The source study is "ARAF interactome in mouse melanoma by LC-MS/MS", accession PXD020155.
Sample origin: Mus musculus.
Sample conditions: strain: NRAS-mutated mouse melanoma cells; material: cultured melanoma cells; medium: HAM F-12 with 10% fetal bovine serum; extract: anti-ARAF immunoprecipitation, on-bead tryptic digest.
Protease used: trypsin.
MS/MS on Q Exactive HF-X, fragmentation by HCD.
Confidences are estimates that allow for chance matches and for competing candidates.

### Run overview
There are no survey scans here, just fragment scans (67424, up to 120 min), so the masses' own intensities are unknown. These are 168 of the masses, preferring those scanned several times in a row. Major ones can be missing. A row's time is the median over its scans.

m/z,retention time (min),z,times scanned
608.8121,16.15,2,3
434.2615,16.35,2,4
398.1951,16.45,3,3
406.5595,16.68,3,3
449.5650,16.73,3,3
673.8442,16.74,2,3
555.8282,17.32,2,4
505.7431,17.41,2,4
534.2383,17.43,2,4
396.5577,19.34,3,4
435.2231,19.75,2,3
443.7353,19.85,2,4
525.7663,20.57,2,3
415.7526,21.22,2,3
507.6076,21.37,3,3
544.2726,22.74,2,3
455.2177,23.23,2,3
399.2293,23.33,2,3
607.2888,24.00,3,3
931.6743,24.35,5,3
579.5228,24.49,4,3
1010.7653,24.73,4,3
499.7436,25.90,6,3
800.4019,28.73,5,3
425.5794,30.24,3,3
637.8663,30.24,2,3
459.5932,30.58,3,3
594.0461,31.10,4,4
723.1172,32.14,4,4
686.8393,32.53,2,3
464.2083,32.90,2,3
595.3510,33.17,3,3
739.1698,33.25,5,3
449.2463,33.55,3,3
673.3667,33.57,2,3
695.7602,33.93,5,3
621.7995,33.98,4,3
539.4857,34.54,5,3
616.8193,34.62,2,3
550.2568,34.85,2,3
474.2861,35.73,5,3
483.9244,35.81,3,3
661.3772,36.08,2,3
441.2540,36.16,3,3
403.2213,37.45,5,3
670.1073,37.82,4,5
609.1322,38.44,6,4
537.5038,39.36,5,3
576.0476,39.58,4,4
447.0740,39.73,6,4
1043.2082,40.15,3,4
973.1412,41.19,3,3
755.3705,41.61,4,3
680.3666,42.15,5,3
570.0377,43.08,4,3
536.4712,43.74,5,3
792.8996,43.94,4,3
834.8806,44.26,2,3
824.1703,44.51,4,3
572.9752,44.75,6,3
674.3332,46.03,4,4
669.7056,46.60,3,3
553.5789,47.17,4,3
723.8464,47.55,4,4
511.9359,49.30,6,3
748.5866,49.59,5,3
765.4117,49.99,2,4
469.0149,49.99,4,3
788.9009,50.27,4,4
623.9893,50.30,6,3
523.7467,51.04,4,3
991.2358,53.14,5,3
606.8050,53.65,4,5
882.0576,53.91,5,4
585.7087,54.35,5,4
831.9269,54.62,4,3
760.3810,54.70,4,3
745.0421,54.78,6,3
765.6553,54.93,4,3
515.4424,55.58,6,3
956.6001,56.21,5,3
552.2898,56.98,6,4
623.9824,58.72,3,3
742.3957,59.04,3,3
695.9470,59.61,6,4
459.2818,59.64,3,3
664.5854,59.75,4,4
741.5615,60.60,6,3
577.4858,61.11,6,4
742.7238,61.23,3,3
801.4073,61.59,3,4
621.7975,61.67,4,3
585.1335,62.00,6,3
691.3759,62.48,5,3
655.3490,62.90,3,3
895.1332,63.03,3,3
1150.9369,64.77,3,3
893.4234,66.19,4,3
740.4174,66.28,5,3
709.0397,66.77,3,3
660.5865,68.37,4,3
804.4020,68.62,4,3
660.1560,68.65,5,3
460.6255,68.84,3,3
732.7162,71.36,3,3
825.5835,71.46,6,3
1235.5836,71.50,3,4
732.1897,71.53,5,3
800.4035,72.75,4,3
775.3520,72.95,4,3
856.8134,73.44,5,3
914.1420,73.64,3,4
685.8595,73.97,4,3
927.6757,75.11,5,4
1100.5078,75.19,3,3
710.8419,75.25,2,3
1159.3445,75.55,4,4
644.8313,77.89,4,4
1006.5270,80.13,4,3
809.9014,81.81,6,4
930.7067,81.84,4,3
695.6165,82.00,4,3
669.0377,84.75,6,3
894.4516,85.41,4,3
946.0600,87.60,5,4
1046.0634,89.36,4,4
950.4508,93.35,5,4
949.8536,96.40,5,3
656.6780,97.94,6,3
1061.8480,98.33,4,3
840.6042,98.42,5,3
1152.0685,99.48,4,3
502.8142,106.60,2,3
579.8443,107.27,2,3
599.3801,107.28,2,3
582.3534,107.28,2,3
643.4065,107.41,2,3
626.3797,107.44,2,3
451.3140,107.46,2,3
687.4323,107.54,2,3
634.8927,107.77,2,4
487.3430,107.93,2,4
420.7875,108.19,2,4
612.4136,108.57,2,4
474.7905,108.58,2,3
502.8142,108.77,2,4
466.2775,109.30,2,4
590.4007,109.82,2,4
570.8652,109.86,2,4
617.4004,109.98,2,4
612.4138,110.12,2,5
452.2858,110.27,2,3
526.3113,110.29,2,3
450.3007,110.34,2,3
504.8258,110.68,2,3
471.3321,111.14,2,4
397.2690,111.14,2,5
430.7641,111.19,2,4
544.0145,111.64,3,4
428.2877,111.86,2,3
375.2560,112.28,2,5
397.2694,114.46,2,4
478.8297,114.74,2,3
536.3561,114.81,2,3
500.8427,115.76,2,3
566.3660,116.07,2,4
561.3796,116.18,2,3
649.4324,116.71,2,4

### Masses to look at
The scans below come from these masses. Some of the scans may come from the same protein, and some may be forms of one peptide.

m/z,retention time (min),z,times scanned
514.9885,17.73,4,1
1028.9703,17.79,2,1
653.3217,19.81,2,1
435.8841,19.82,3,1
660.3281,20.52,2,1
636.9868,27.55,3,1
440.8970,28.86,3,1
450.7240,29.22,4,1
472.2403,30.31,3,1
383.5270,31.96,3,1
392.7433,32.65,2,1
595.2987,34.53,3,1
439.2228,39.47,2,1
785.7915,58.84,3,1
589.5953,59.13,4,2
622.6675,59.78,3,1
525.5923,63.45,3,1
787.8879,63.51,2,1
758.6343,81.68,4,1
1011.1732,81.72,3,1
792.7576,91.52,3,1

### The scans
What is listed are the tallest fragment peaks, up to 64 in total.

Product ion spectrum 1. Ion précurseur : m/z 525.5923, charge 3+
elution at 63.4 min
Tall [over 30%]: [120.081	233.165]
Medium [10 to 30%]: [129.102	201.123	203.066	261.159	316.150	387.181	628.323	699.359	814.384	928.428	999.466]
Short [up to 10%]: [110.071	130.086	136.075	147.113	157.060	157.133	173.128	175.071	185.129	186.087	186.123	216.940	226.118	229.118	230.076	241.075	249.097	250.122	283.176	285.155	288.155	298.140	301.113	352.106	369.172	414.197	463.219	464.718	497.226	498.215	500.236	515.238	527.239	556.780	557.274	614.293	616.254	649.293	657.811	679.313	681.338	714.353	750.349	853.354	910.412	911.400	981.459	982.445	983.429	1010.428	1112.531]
Annotated peaks: y1 147.113; y2 250.122; y3 387.181; y4 515.238; y5 628.323; y6 699.359; y7 814.384; y8 928.428; y8(2+) 464.718; y9 999.466; y9(2+) 500.236; y10(2+) 556.780; y11(2+) 614.293; y12(2+) 657.811; y13(2+) 714.353; b2 261.159; b4 463.219; y1-18 129.102; y1-17 130.086; y3-18 369.172; y4-18 497.226; y4-17 498.215; y8-18 910.412; y8-17 911.400; y9-18 981.459; y9-17 982.445; y12-17(2+) 649.293; a2 233.165; IA-28 internal 157.133; IS-28 internal 173.128; SD-28 internal 175.071; IA internal 185.129; AN internal 186.087; IS internal 201.123; SD internal 203.066; DI internal 229.118; ND internal 230.076; HC internal 241.075; ISD-18 internal 298.140; AND internal 301.113; ISD internal 316.150; DIAN internal 414.197; immonium H 110.071; immonium F 120.081
Rank 1: FISDIANDALQHCK
Confidence in the match: confident, 99%
Protein: Transcription initiation factor TFIID subunit 10 (Taf10, Q8K0H5)

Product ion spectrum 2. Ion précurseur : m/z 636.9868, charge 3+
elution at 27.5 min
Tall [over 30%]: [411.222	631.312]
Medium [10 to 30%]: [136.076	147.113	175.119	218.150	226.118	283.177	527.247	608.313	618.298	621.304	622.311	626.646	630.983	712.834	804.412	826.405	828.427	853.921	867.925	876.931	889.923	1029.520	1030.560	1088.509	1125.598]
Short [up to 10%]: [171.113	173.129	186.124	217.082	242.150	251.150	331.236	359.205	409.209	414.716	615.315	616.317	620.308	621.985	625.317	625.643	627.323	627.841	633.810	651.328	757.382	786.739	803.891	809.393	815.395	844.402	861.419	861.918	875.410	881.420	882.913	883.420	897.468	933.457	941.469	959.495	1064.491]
Annotated peaks: y1 175.119; y5 608.313; y7(2+) 411.222; y11(2+) 633.810; y13(2+) 712.834; y15(2+) 826.405; b2 171.113; b9 828.427; b9(2+) 414.716; b11 1088.509; b13(2+) 651.328; b16(2+) 803.891; b17(2+) 867.925; y7-17 804.412; y8-17 933.457; y9-17 1064.491; y16-17(2+) 861.419; y17-17(2+) 889.923; b10-18 941.469; parent-18(3+) 630.983; parent-17(3+) 631.312; y16-17(2+)+i 861.918
Rank 1: LGSGR(+14.02)GTGQMEGRFTGQR
Confidence in the match: probable, 85%
Protein: Ras GTPase-activating protein-binding protein 2 (G3bp2, P97379)

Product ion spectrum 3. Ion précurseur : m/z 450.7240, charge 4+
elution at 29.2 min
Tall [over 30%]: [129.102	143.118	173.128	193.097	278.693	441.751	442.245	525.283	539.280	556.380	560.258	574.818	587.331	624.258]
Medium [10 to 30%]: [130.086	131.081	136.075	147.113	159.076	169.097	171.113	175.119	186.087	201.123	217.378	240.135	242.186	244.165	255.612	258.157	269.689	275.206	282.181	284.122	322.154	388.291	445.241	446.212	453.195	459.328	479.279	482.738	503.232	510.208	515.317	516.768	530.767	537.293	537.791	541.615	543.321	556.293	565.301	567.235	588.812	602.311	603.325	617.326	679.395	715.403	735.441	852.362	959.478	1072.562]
Annotated peaks: y1 175.119; y2 322.154; y3 453.195; y4(2+) 255.612; y5 567.235; y5(2+) 284.122; y6 624.258; y12(2+) 602.311; b10(2+) 482.738; b11(2+) 539.280; b12(2+) 588.812; b13(2+) 617.326; y2-64 258.157; y6-64 560.258; b11-17(2+) 530.767
Rank 1: NDRGPGGPRGIVGGGMM(+15.99)R
Confidence in the match: likely, 80%
Could also be: NDRGPGGPRGIVGGGM(+15.99)MR, unlikely, 15%
Protein: Ras GTPase-activating protein-binding protein 2 (G3bp2, P97379)

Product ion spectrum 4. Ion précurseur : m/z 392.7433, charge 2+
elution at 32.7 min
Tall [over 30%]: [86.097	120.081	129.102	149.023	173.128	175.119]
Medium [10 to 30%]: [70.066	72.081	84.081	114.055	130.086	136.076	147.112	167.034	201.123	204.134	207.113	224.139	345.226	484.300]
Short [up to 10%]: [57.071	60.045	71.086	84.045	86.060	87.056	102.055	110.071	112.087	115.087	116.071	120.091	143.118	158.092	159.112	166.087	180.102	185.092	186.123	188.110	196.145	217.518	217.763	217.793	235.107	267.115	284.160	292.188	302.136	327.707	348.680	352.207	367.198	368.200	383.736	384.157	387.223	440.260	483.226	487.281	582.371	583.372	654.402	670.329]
Annotated peaks: y1 175.119; y3 345.226; b1 114.055; b2 185.092; b3 284.160; b4 440.260; y1-17 158.092; y4-17 484.300; y5-17 583.372; y5-17(2+) 292.188; y6-17 654.402; y6-17(2+) 327.707; a1 86.060; parent-18(2+) 383.736; immonium V 72.081; immonium L/I 86.097; immonium R-17 112.087
Rank 1: (+42.01)-AAVRGLR
Confidence in the match: probable, 95%
Protein: Nuclear cap-binding protein subunit 3 (Ncbp3, Q8BZR9) (or a close relative)

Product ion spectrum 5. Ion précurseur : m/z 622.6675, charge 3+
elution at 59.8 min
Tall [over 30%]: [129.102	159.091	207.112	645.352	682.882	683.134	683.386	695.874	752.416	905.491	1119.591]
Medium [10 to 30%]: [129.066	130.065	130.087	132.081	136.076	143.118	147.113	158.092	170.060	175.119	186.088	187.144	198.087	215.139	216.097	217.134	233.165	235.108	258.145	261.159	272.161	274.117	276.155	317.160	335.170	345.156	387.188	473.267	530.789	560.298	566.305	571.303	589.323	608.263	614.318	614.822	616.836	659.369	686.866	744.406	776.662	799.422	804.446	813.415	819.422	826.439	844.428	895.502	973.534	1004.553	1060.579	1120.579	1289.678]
Annotated peaks: y1 147.113; y2 276.155; y5 589.323; y7 804.446; y8 905.491; y9 1004.553; y10 1119.591; y10(2+) 560.298; y11(2+) 616.836; y12(2+) 645.352; y13(2+) 695.874; y14(2+) 752.416; b2 129.066; b3 216.097; y1-18 129.102; y1-17 130.087; y2-18 258.145; y5-18 571.303; y13-18(2+) 686.866; b3-18 198.087; b4-18 345.156; b9-18 844.428; IT-28 internal 187.144; SF-28 internal 207.112; IT internal 215.139; FI-28 internal 233.165; SF internal 235.108; FI internal 261.159; ITG internal 272.161; TGID internal 387.188
Rank 1: AGSFITGIDVTSKEAIEK
Confidence in the match: confident, 99%
Protein: Nuclear cap-binding protein subunit 3 (Ncbp3, Q8BZR9)

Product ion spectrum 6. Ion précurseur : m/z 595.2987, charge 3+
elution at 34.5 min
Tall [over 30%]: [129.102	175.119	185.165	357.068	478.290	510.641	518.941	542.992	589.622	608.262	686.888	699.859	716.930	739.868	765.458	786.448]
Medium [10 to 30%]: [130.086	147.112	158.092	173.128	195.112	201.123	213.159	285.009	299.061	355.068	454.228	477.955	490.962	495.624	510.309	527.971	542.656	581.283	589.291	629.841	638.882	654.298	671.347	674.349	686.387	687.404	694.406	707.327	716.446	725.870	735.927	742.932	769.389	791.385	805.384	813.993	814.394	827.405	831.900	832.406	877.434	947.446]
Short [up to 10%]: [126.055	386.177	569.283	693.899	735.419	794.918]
Annotated peaks: y1 175.119; y6 608.262; y7 707.327; y9 877.434; y14(2+) 671.347; y15(2+) 699.859; y16(3+) 518.941; b3 386.177; b7 654.298; b9(2+) 454.228; b15(2+) 674.349; b16(2+) 739.868; b17(2+) 805.384; y1-17 158.092; y16-17(2+) 769.389; b10-17 947.446; parent-18(3+) 589.291; parent-17(3+) 589.622
Rank 1: NDRGPGGPRGIVGGGMMR
Confidence in the match: confident, 99%
Protein: Ras GTPase-activating protein-binding protein 2 (G3bp2, P97379)

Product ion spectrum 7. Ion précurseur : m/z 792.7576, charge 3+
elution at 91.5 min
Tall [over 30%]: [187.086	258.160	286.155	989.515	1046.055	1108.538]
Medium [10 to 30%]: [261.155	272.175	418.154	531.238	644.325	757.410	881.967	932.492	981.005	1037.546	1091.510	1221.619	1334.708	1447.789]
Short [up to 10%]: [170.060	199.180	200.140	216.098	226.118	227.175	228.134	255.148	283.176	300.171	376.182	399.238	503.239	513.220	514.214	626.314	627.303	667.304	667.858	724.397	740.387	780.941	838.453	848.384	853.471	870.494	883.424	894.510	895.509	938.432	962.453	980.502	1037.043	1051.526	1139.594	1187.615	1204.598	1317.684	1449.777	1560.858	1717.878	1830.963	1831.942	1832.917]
Annotated peaks: y2 261.155; y3 376.182; y5 667.304; y7 938.432; y9 1108.538; y10 1221.619; y11 1334.708; y11(2+) 667.858; y12 1447.789; y12(2+) 724.397; y13(2+) 780.941; y14(2+) 838.453; y15(2+) 881.967; y16(2+) 932.492; y17(2+) 989.515; y18(2+) 1046.055; b2 286.155; b3 399.238; y9-17 1091.510; y10-17 1204.598; y11-17 1317.684; y17-18(2+) 980.502; y17-17(2+) 981.005; y18-18(2+) 1037.043; y18-17(2+) 1037.546; a2 258.160; II-28 internal 199.180; IN-28 internal 200.140; NT internal 216.098; II internal 227.175; IN internal 228.134; WI-28 internal 272.175; WI internal 300.171; NTSD internal 418.154
Rank 1: VWINTSDIILIGLRDYQDNK
Confidence in the match: confident, 99%
Protein: Eukaryotic translation initiation factor 1A (Eif1a, Q60872)

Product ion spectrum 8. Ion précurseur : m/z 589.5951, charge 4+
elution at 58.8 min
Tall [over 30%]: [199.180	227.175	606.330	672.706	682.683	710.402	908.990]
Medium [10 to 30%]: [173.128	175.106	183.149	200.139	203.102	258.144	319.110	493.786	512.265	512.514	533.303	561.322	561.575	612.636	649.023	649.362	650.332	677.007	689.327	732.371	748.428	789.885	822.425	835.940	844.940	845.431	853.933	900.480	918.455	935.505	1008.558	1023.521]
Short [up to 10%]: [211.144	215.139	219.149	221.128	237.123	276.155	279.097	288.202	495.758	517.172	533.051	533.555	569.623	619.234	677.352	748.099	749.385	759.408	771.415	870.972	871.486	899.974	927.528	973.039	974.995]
Annotated peaks: y2 276.155; y3(2+) 203.102; y8(2+) 493.786; y15(2+) 908.990; y15(3+) 606.330; y16(2+) 973.039; y16(3+) 649.023; y17(2+) 1008.558; y17(3+) 672.706; y18(3+) 710.402; y18(4+) 533.051; y19(3+) 748.099; y19(4+) 561.322; b2 227.175; y2-18 258.144; y15-17(2+) 900.480; a2 199.180; y18(4+)+i 533.303; y18(4+)+2i 533.555; y19(4+)+i 561.575; y16(3+)+i 649.362; y19(3+)+i 748.428
Rank 1: ILIAKPIMFRGEVRLNVEEK
Confidence in the match: probable, 90%
Protein: Ras GTPase-activating protein-binding protein 2 (G3bp2, P97379)

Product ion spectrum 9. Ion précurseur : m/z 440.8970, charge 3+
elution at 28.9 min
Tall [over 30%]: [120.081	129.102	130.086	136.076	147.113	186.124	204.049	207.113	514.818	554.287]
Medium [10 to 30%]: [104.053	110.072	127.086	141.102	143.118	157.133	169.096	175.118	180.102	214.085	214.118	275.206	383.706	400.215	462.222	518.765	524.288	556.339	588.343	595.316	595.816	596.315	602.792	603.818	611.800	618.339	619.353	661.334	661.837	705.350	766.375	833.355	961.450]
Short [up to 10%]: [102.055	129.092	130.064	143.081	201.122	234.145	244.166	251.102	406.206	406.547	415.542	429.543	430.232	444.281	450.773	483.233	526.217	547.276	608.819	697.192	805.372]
Annotated peaks: y1 147.113; y2 275.206; y7(2+) 462.222; y8(2+) 518.765; y9(2+) 554.287; y10(2+) 603.818; b2 214.118; y1-18 129.102; y1-17 130.086; b7-18 766.375; a2 186.124; immonium M 104.053
Rank 1: NVALDRDMMKK
Confidence in the match: confident, 99%
Protein: Nuclear cap-binding protein subunit 3 (Ncbp3, Q8BZR9)

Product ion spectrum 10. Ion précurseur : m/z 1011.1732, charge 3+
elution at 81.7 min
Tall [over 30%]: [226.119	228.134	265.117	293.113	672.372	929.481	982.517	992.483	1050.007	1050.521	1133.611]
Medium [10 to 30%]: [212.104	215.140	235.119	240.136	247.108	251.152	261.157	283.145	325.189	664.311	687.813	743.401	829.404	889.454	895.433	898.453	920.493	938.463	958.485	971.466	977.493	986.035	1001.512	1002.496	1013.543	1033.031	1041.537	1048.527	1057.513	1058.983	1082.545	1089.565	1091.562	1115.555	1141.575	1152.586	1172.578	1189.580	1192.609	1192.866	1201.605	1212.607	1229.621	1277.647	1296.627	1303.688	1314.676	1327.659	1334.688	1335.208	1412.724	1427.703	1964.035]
Annotated peaks: y5 664.311; y7 920.493; y9 1133.611; y17 1964.035; y17(2+) 982.517; y18(2+) 1033.031; y19(2+) 1089.565; y23(2+) 1327.659; b2 265.117; y15-18(2+) 889.454; b2-18 247.108
Rank 1: YTLTMEDLTPALSEYGINVKKPHYFT
Confidence in the match: probable, 90%
Protein: Transcription initiation factor TFIID subunit 10 (Taf10, Q8K0H5)

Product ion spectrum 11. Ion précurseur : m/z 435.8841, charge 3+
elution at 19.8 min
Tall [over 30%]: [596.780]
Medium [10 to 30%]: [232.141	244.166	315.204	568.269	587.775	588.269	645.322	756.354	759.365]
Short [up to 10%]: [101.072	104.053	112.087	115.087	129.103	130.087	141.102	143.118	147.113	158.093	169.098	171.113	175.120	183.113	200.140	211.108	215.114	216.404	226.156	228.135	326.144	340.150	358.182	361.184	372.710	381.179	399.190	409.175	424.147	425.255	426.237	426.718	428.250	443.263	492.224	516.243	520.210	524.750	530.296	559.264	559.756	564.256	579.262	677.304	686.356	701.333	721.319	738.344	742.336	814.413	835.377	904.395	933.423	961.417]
Relative to scan 2, the neutral mass is about 603.31 Da lighter. The peaks in common include that scan's b2 and y1. Shifted by that mass, divided by the ion's charge: scan 2's y15(2+) to 524.750 (y10(2+) here).
Annotated peaks: y1 175.120; y2 232.141; y3 361.184; y4 492.224; y6 677.304; y8 835.377; y10(2+) 524.750; y11(2+) 568.269; y12(2+) 596.780; b2 171.113; b8 686.356; b9 814.413; y1-17 158.093; y2-17 215.114; y10-17(2+) 516.243; y11-18(2+) 559.264; y11-17(2+) 559.756; y12-18(2+) 587.775; y12-17(2+) 588.269; a2 143.118; GSGR internal 358.182; immonium Q 101.072; immonium M 104.053; immonium R-17 112.087
Rank 1: LGSGRGTGQMEGR
Confidence in the match: confident, 99%
Protein: Ras GTPase-activating protein-binding protein 2 (G3bp2, P97379)

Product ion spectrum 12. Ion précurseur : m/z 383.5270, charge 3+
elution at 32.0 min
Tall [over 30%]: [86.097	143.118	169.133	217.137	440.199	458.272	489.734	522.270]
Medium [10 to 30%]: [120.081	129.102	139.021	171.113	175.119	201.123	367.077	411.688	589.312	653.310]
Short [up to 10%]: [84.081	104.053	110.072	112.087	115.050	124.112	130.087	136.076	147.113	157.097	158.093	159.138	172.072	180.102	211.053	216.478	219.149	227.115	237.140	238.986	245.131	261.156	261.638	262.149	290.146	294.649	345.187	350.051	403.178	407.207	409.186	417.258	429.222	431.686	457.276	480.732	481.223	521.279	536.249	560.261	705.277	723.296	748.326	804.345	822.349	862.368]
Annotated peaks: y1 175.119; y2 290.146; y7(2+) 411.688; y8(2+) 440.199; y9(2+) 489.734; b2 171.113; y1-17 158.093; y3-17 429.222; y4-17 560.261; y6-17 748.326; y7-17(2+) 403.178; y8-17 862.368; y8-17(2+) 431.686; y9-18(2+) 480.732; y9-17(2+) 481.223; a2 143.118; GG internal 115.050; VG-28 internal 129.102; VG internal 157.097; GGG internal 172.072; immonium L/I 86.097; immonium M 104.053; immonium R-17 112.087
Rank 1: GIVGGGMMRDR
Confidence in the match: confident, 99%
Protein: Ras GTPase-activating protein-binding protein 2 (G3bp2, P97379)

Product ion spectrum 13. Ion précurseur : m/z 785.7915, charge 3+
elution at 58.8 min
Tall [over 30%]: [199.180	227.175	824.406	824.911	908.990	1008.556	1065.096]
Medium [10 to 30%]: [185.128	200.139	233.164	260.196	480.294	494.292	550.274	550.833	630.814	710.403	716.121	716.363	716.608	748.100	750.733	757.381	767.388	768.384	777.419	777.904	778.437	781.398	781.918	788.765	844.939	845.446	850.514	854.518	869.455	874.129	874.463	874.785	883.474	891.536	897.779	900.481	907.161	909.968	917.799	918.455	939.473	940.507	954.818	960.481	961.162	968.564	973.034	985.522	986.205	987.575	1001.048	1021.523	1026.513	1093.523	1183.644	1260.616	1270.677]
The same neutral mass as scan 8, in a different charge state and at about the same time. The peaks in common include that scan's b2, y15(2+), y16(2+), y17(2+), y18(3+) and y19(3+).
Annotated peaks: y15(2+) 908.990; y16(2+) 973.034; y17(2+) 1008.556; y18(2+) 1065.096; y18(3+) 710.403; y19(3+) 748.100; b2 227.175; y15-17(2+) 900.481; a2 199.180
Rank 1: ILIAKPIMFRGEVRLNVEEK
Confidence in the match: possible, 60%
Protein: Ras GTPase-activating protein-binding protein 2 (G3bp2, P97379), if the peptide is right

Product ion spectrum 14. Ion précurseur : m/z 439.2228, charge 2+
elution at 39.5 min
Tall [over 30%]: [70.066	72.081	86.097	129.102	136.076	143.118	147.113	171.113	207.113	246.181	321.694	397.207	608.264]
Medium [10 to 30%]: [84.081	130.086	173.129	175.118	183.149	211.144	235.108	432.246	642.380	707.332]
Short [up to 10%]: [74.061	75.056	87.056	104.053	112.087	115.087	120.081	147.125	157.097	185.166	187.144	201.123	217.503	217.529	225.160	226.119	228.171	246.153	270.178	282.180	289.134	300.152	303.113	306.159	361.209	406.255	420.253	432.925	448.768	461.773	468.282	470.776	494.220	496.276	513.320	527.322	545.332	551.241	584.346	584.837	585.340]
Compared with scan 6, this peptide measures about 906.44 Da lighter. Recurring here: scan 6's y1, y6 and y7.
Annotated peaks: y1 175.118; y2 306.159; y4 494.220; y5 551.241; y6 608.264; y7 707.332; b2 171.113; b3 270.178; y2-17 289.134; a2 143.118; GGGM internal 303.113; immonium V 72.081; immonium L/I 86.097; immonium M 104.053; immonium R-17 112.087
Rank 1: GIVGGGMMR
Confidence in the match: confident, 99%
Protein: Ras GTPase-activating protein-binding protein 2 (G3bp2, P97379)

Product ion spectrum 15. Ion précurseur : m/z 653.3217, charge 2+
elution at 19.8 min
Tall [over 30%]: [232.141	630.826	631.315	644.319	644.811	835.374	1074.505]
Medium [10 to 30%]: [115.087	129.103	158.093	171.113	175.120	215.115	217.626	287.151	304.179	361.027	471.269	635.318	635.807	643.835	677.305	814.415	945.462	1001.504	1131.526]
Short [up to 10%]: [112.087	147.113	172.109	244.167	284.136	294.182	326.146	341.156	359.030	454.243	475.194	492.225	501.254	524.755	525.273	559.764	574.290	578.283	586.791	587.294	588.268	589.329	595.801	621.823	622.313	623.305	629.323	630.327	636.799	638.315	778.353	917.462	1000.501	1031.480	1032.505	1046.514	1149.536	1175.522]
The same neutral mass as scan 11, at another charge and at about the same time. The peaks in common include that scan's b2, b9, y1, y2, y4, y6, y8 and y10(2+).
Annotated peaks: y1 175.120; y2 232.141; y4 492.225; y6 677.305; y7 778.353; y8 835.374; y10(2+) 524.755; b2 171.113; b5 471.269; b9 814.415; b10 945.462; b11 1074.505; b12 1131.526; y1-17 158.093; y2-17 215.115; y4-17 475.194; y10-17 1031.480; y12-17 1175.522; y12-17(2+) 588.268; b5-17 454.243; a10 917.462; a11 1046.514; parent-18(2+) 644.319; parent-17(2+) 644.811; immonium R-17 112.087
Rank 1: LGSGRGTGQMEGR
Confidence in the match: confident, 99%
Protein: Ras GTPase-activating protein-binding protein 2 (G3bp2, P97379)

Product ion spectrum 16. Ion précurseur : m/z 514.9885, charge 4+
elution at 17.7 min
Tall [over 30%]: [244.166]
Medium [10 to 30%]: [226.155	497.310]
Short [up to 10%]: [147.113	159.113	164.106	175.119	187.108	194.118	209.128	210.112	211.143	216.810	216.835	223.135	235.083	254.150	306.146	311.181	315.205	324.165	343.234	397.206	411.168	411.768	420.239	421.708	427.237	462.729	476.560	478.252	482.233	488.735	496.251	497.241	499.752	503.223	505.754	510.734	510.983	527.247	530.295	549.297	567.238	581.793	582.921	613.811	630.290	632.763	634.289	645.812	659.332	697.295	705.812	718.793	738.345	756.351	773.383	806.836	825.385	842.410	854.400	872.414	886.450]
Annotated peaks: y1 175.119; y3(2+) 223.135; y5(2+) 324.165; y10(2+) 632.763; y12(2+) 718.793; y15(3+) 582.921; b3 311.181; b8(2+) 397.206; b9(2+) 462.729; b10(2+) 527.247; b13(2+) 705.812; b15(2+) 806.836; y5-17 630.290; b13-17(2+) 697.295; parent-17(4+) 510.734; parent-17(4+)+i 510.983
Rank 1: GPRPGRGDMEQNDSDNRR
Confidence in the match: probable, 90%
Protein: Ras GTPase-activating protein-binding protein 2 (G3bp2, P97379)

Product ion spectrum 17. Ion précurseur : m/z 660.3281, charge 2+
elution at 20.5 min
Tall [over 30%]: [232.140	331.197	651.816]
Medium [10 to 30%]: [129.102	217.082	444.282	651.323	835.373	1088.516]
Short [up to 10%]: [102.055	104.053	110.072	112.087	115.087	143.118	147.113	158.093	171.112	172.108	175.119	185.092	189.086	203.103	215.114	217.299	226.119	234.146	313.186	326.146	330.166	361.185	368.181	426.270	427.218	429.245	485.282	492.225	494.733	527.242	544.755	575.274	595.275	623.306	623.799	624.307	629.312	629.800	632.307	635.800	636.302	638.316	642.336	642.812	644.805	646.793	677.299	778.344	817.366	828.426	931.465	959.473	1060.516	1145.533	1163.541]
Compared with scan 11, the neutral mass is about 14.01 Da heavier. The peaks in common include that scan's b2, y1, y2, y3, y4, y6 and y8. Shifted by that mass, divided by the ion's charge: that scan's b9 to 828.426, y11(2+) to 575.274.
Annotated peaks: y1 175.119; y2 232.140; y3 361.185; y4 492.225; y6 677.299; y7 778.344; y8 835.373; y11(2+) 575.274; b2 171.112; b5 485.282; b9 828.426; b10 959.473; b11 1088.516; b11(2+) 544.755; b12 1145.533; y1-17 158.093; y2-17 215.114; y8-18 817.366; y9-17(2+) 494.733; y12-17(2+) 595.275; a2 143.118; a11 1060.516; parent-18(2+) 651.323; parent-17(2+) 651.816; immonium E 102.055; immonium M 104.053; immonium R-17 112.087
Rank 1: LGSGR(+14.02)GTGQMEGR
Confidence in the match: probable, 85%
Protein: Ras GTPase-activating protein-binding protein 2 (G3bp2, P97379)

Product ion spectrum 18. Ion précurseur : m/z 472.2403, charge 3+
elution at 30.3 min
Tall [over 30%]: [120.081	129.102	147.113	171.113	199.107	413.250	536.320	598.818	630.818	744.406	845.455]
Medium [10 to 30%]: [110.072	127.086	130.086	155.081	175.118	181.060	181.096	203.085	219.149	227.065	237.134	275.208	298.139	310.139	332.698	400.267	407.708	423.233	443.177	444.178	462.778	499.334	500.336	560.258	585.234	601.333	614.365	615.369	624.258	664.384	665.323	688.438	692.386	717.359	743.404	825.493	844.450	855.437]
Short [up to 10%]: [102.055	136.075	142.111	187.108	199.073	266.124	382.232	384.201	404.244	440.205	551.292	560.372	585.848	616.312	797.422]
Annotated peaks: y1 175.118; y6 624.258; y13(2+) 630.818; b2 155.081; b8 692.386; y6-64 560.258; y13-64(2+) 598.818; a2 127.086; a8 664.384
Rank 1: GPGGPRGIVGGGM(+15.99)MR
Confidence in the match: possible, 50%
Could also be: GPGGPRGIVGGGMM(+15.99)R, possible, 40%
Protein: Ras GTPase-activating protein-binding protein 2 (G3bp2, P97379)

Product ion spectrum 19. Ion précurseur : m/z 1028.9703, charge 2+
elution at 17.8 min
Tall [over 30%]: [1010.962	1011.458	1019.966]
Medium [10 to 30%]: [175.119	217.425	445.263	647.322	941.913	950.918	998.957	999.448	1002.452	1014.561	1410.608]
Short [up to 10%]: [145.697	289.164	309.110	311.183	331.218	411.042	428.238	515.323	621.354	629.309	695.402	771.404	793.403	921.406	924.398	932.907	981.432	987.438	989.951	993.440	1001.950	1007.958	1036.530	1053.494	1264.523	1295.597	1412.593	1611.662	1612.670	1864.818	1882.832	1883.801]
Annotated peaks: y1 175.119; y2 331.218; y3 445.263; y5 647.322; y10 1264.523; b3 311.183; b6 621.354; b8 793.403; b10 1053.494; b12 1295.597; b13 1410.608; b15 1612.670; b17 1882.832; b17(2+) 941.913; y3-17 428.238; y5-18 629.309; y8-17 987.438; b17-18 1864.818; b17-18(2+) 932.907; parent-18(2+) 1019.966
Rank 1: GPRPGRGDMEQNDSDNRR
Confidence in the match: confident, 99%
Protein: Ras GTPase-activating protein-binding protein 2 (G3bp2, P97379)

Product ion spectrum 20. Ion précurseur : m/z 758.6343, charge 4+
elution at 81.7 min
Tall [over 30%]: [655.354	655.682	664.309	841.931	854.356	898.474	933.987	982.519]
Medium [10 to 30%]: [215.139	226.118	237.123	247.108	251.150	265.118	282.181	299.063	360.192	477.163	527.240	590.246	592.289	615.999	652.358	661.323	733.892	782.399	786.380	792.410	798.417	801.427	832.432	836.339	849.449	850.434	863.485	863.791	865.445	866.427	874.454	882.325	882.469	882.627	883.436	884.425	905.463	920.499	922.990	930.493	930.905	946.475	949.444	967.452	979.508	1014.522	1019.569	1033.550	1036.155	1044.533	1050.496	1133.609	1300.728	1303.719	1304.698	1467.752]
Same neutral mass as scan 10, at another charge and at about the same time. Recurring here: scan 10's b2, y5, y7, y9 and y17(2+).
Annotated peaks: y5 664.309; y6 792.410; y7 920.499; y8 1019.569; y9 1133.609; y11 1303.719; y11(2+) 652.358; y12(2+) 733.892; y13(2+) 798.417; y14(2+) 841.931; y15(2+) 898.474; y16(2+) 933.987; y17(2+) 982.519; y17(3+) 655.354; b2 265.118; b7 854.356; b8 967.452; b2-18 247.108; b3-18 360.192; b5-18 592.289; b7-18 836.339; b8-18 949.444; b9-18 1050.496; a2 237.123; TL internal 215.139; PAL internal 282.181; TMED internal 477.163; PALSEY internal 661.323
Rank 1: YTLTMEDLTPALSEYGINVKKPHYFT
Confidence in the match: confident, 99%
Protein: Transcription initiation factor TFIID subunit 10 (Taf10, Q8K0H5)

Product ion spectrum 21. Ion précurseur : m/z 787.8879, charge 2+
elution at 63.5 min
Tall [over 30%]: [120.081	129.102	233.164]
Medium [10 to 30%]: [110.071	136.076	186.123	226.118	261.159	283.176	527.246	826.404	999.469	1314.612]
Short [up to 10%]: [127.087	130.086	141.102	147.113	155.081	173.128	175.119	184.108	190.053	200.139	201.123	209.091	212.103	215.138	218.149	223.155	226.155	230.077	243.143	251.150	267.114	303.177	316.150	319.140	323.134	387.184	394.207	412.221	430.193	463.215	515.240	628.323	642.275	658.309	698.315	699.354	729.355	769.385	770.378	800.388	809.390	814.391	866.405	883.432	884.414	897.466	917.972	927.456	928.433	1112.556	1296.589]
The same neutral mass as scan 1, in a different charge state and at about the same time. Recurring here: that scan's y1, y3, y4, y5, y6, y7, y8 and y9.
Annotated peaks: y1 147.113; y3 387.184; y4 515.240; y5 628.323; y6 699.354; y7 814.391; y8 928.433; y9 999.469; y10 1112.556; y12 1314.612; b2 261.159; b4 463.215; y1-18 129.102; y1-17 130.086; y12-18 1296.589; a2 233.164; ISD internal 316.150; immonium H 110.071; immonium F 120.081
Rank 1: FISDIANDALQHCK
Confidence in the match: confident, 99%
Protein: Transcription initiation factor TFIID subunit 10 (Taf10, Q8K0H5)

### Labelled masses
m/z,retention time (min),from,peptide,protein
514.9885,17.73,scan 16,GPRPGRGDMEQNDSDNRR,G3bp2
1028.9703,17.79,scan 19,GPRPGRGDMEQNDSDNRR,G3bp2
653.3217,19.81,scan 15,LGSGRGTGQMEGR,G3bp2
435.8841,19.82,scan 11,LGSGRGTGQMEGR,G3bp2
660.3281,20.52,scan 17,LGSGR(+14.02)GTGQMEGR,G3bp2
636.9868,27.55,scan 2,LGSGR(+14.02)GTGQMEGRFTGQR,G3bp2
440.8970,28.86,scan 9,NVALDRDMMKK,Ncbp3
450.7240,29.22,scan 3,NDRGPGGPRGIVGGGMM(+15.99)R (site uncertain),G3bp2
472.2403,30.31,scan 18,GPGGPRGIVGGGM(+15.99)MR (site uncertain),G3bp2
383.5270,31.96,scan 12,GIVGGGMMRDR,G3bp2
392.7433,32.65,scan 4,(+42.01)-AAVRGLR,Ncbp3 (or a close relative)
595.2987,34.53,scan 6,NDRGPGGPRGIVGGGMMR,G3bp2
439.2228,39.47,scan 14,GIVGGGMMR,G3bp2
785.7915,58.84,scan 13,ILIAKPIMFRGEVRLNVEEK (uncertain),"G3bp2, if the peptide is right"
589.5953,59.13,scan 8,ILIAKPIMFRGEVRLNVEEK,G3bp2
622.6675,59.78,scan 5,AGSFITGIDVTSKEAIEK,Ncbp3
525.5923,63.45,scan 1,FISDIANDALQHCK,Taf10
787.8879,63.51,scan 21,FISDIANDALQHCK,Taf10
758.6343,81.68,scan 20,YTLTMEDLTPALSEYGINVKKPHYFT,Taf10
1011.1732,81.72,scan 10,YTLTMEDLTPALSEYGINVKKPHYFT,Taf10
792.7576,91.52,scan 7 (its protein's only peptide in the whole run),VWINTSDIILIGLRDYQDNK,Eif1a (rests on one peptide)

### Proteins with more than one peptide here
- Scans 1, 10, 20 and 21: 2 peptides of Transcription initiation factor TFIID subunit 10 (Taf10, Q8K0H5). These scans cover residues 162-175 and 193-218 of its 218 residues.
- Scans 2, 3, 6, 8, 11, 12, 14, 15, 16, 17, 18 and 19: 8 peptides of Ras GTPase-activating protein-binding protein 2 (G3bp2, P97379). These scans cover residues 306-323, 388-407, 430-449 and 464-481 of its 482 residues. Scan 13 may belong here too.
- Scans 4, 5 and 9: 3 peptides of Nuclear cap-binding protein subunit 3 (Ncbp3, Q8BZR9). These scans cover residues 2-8, 71-88 and 108-118 of its 615 residues. 1 of the peptides could also come from a close relative.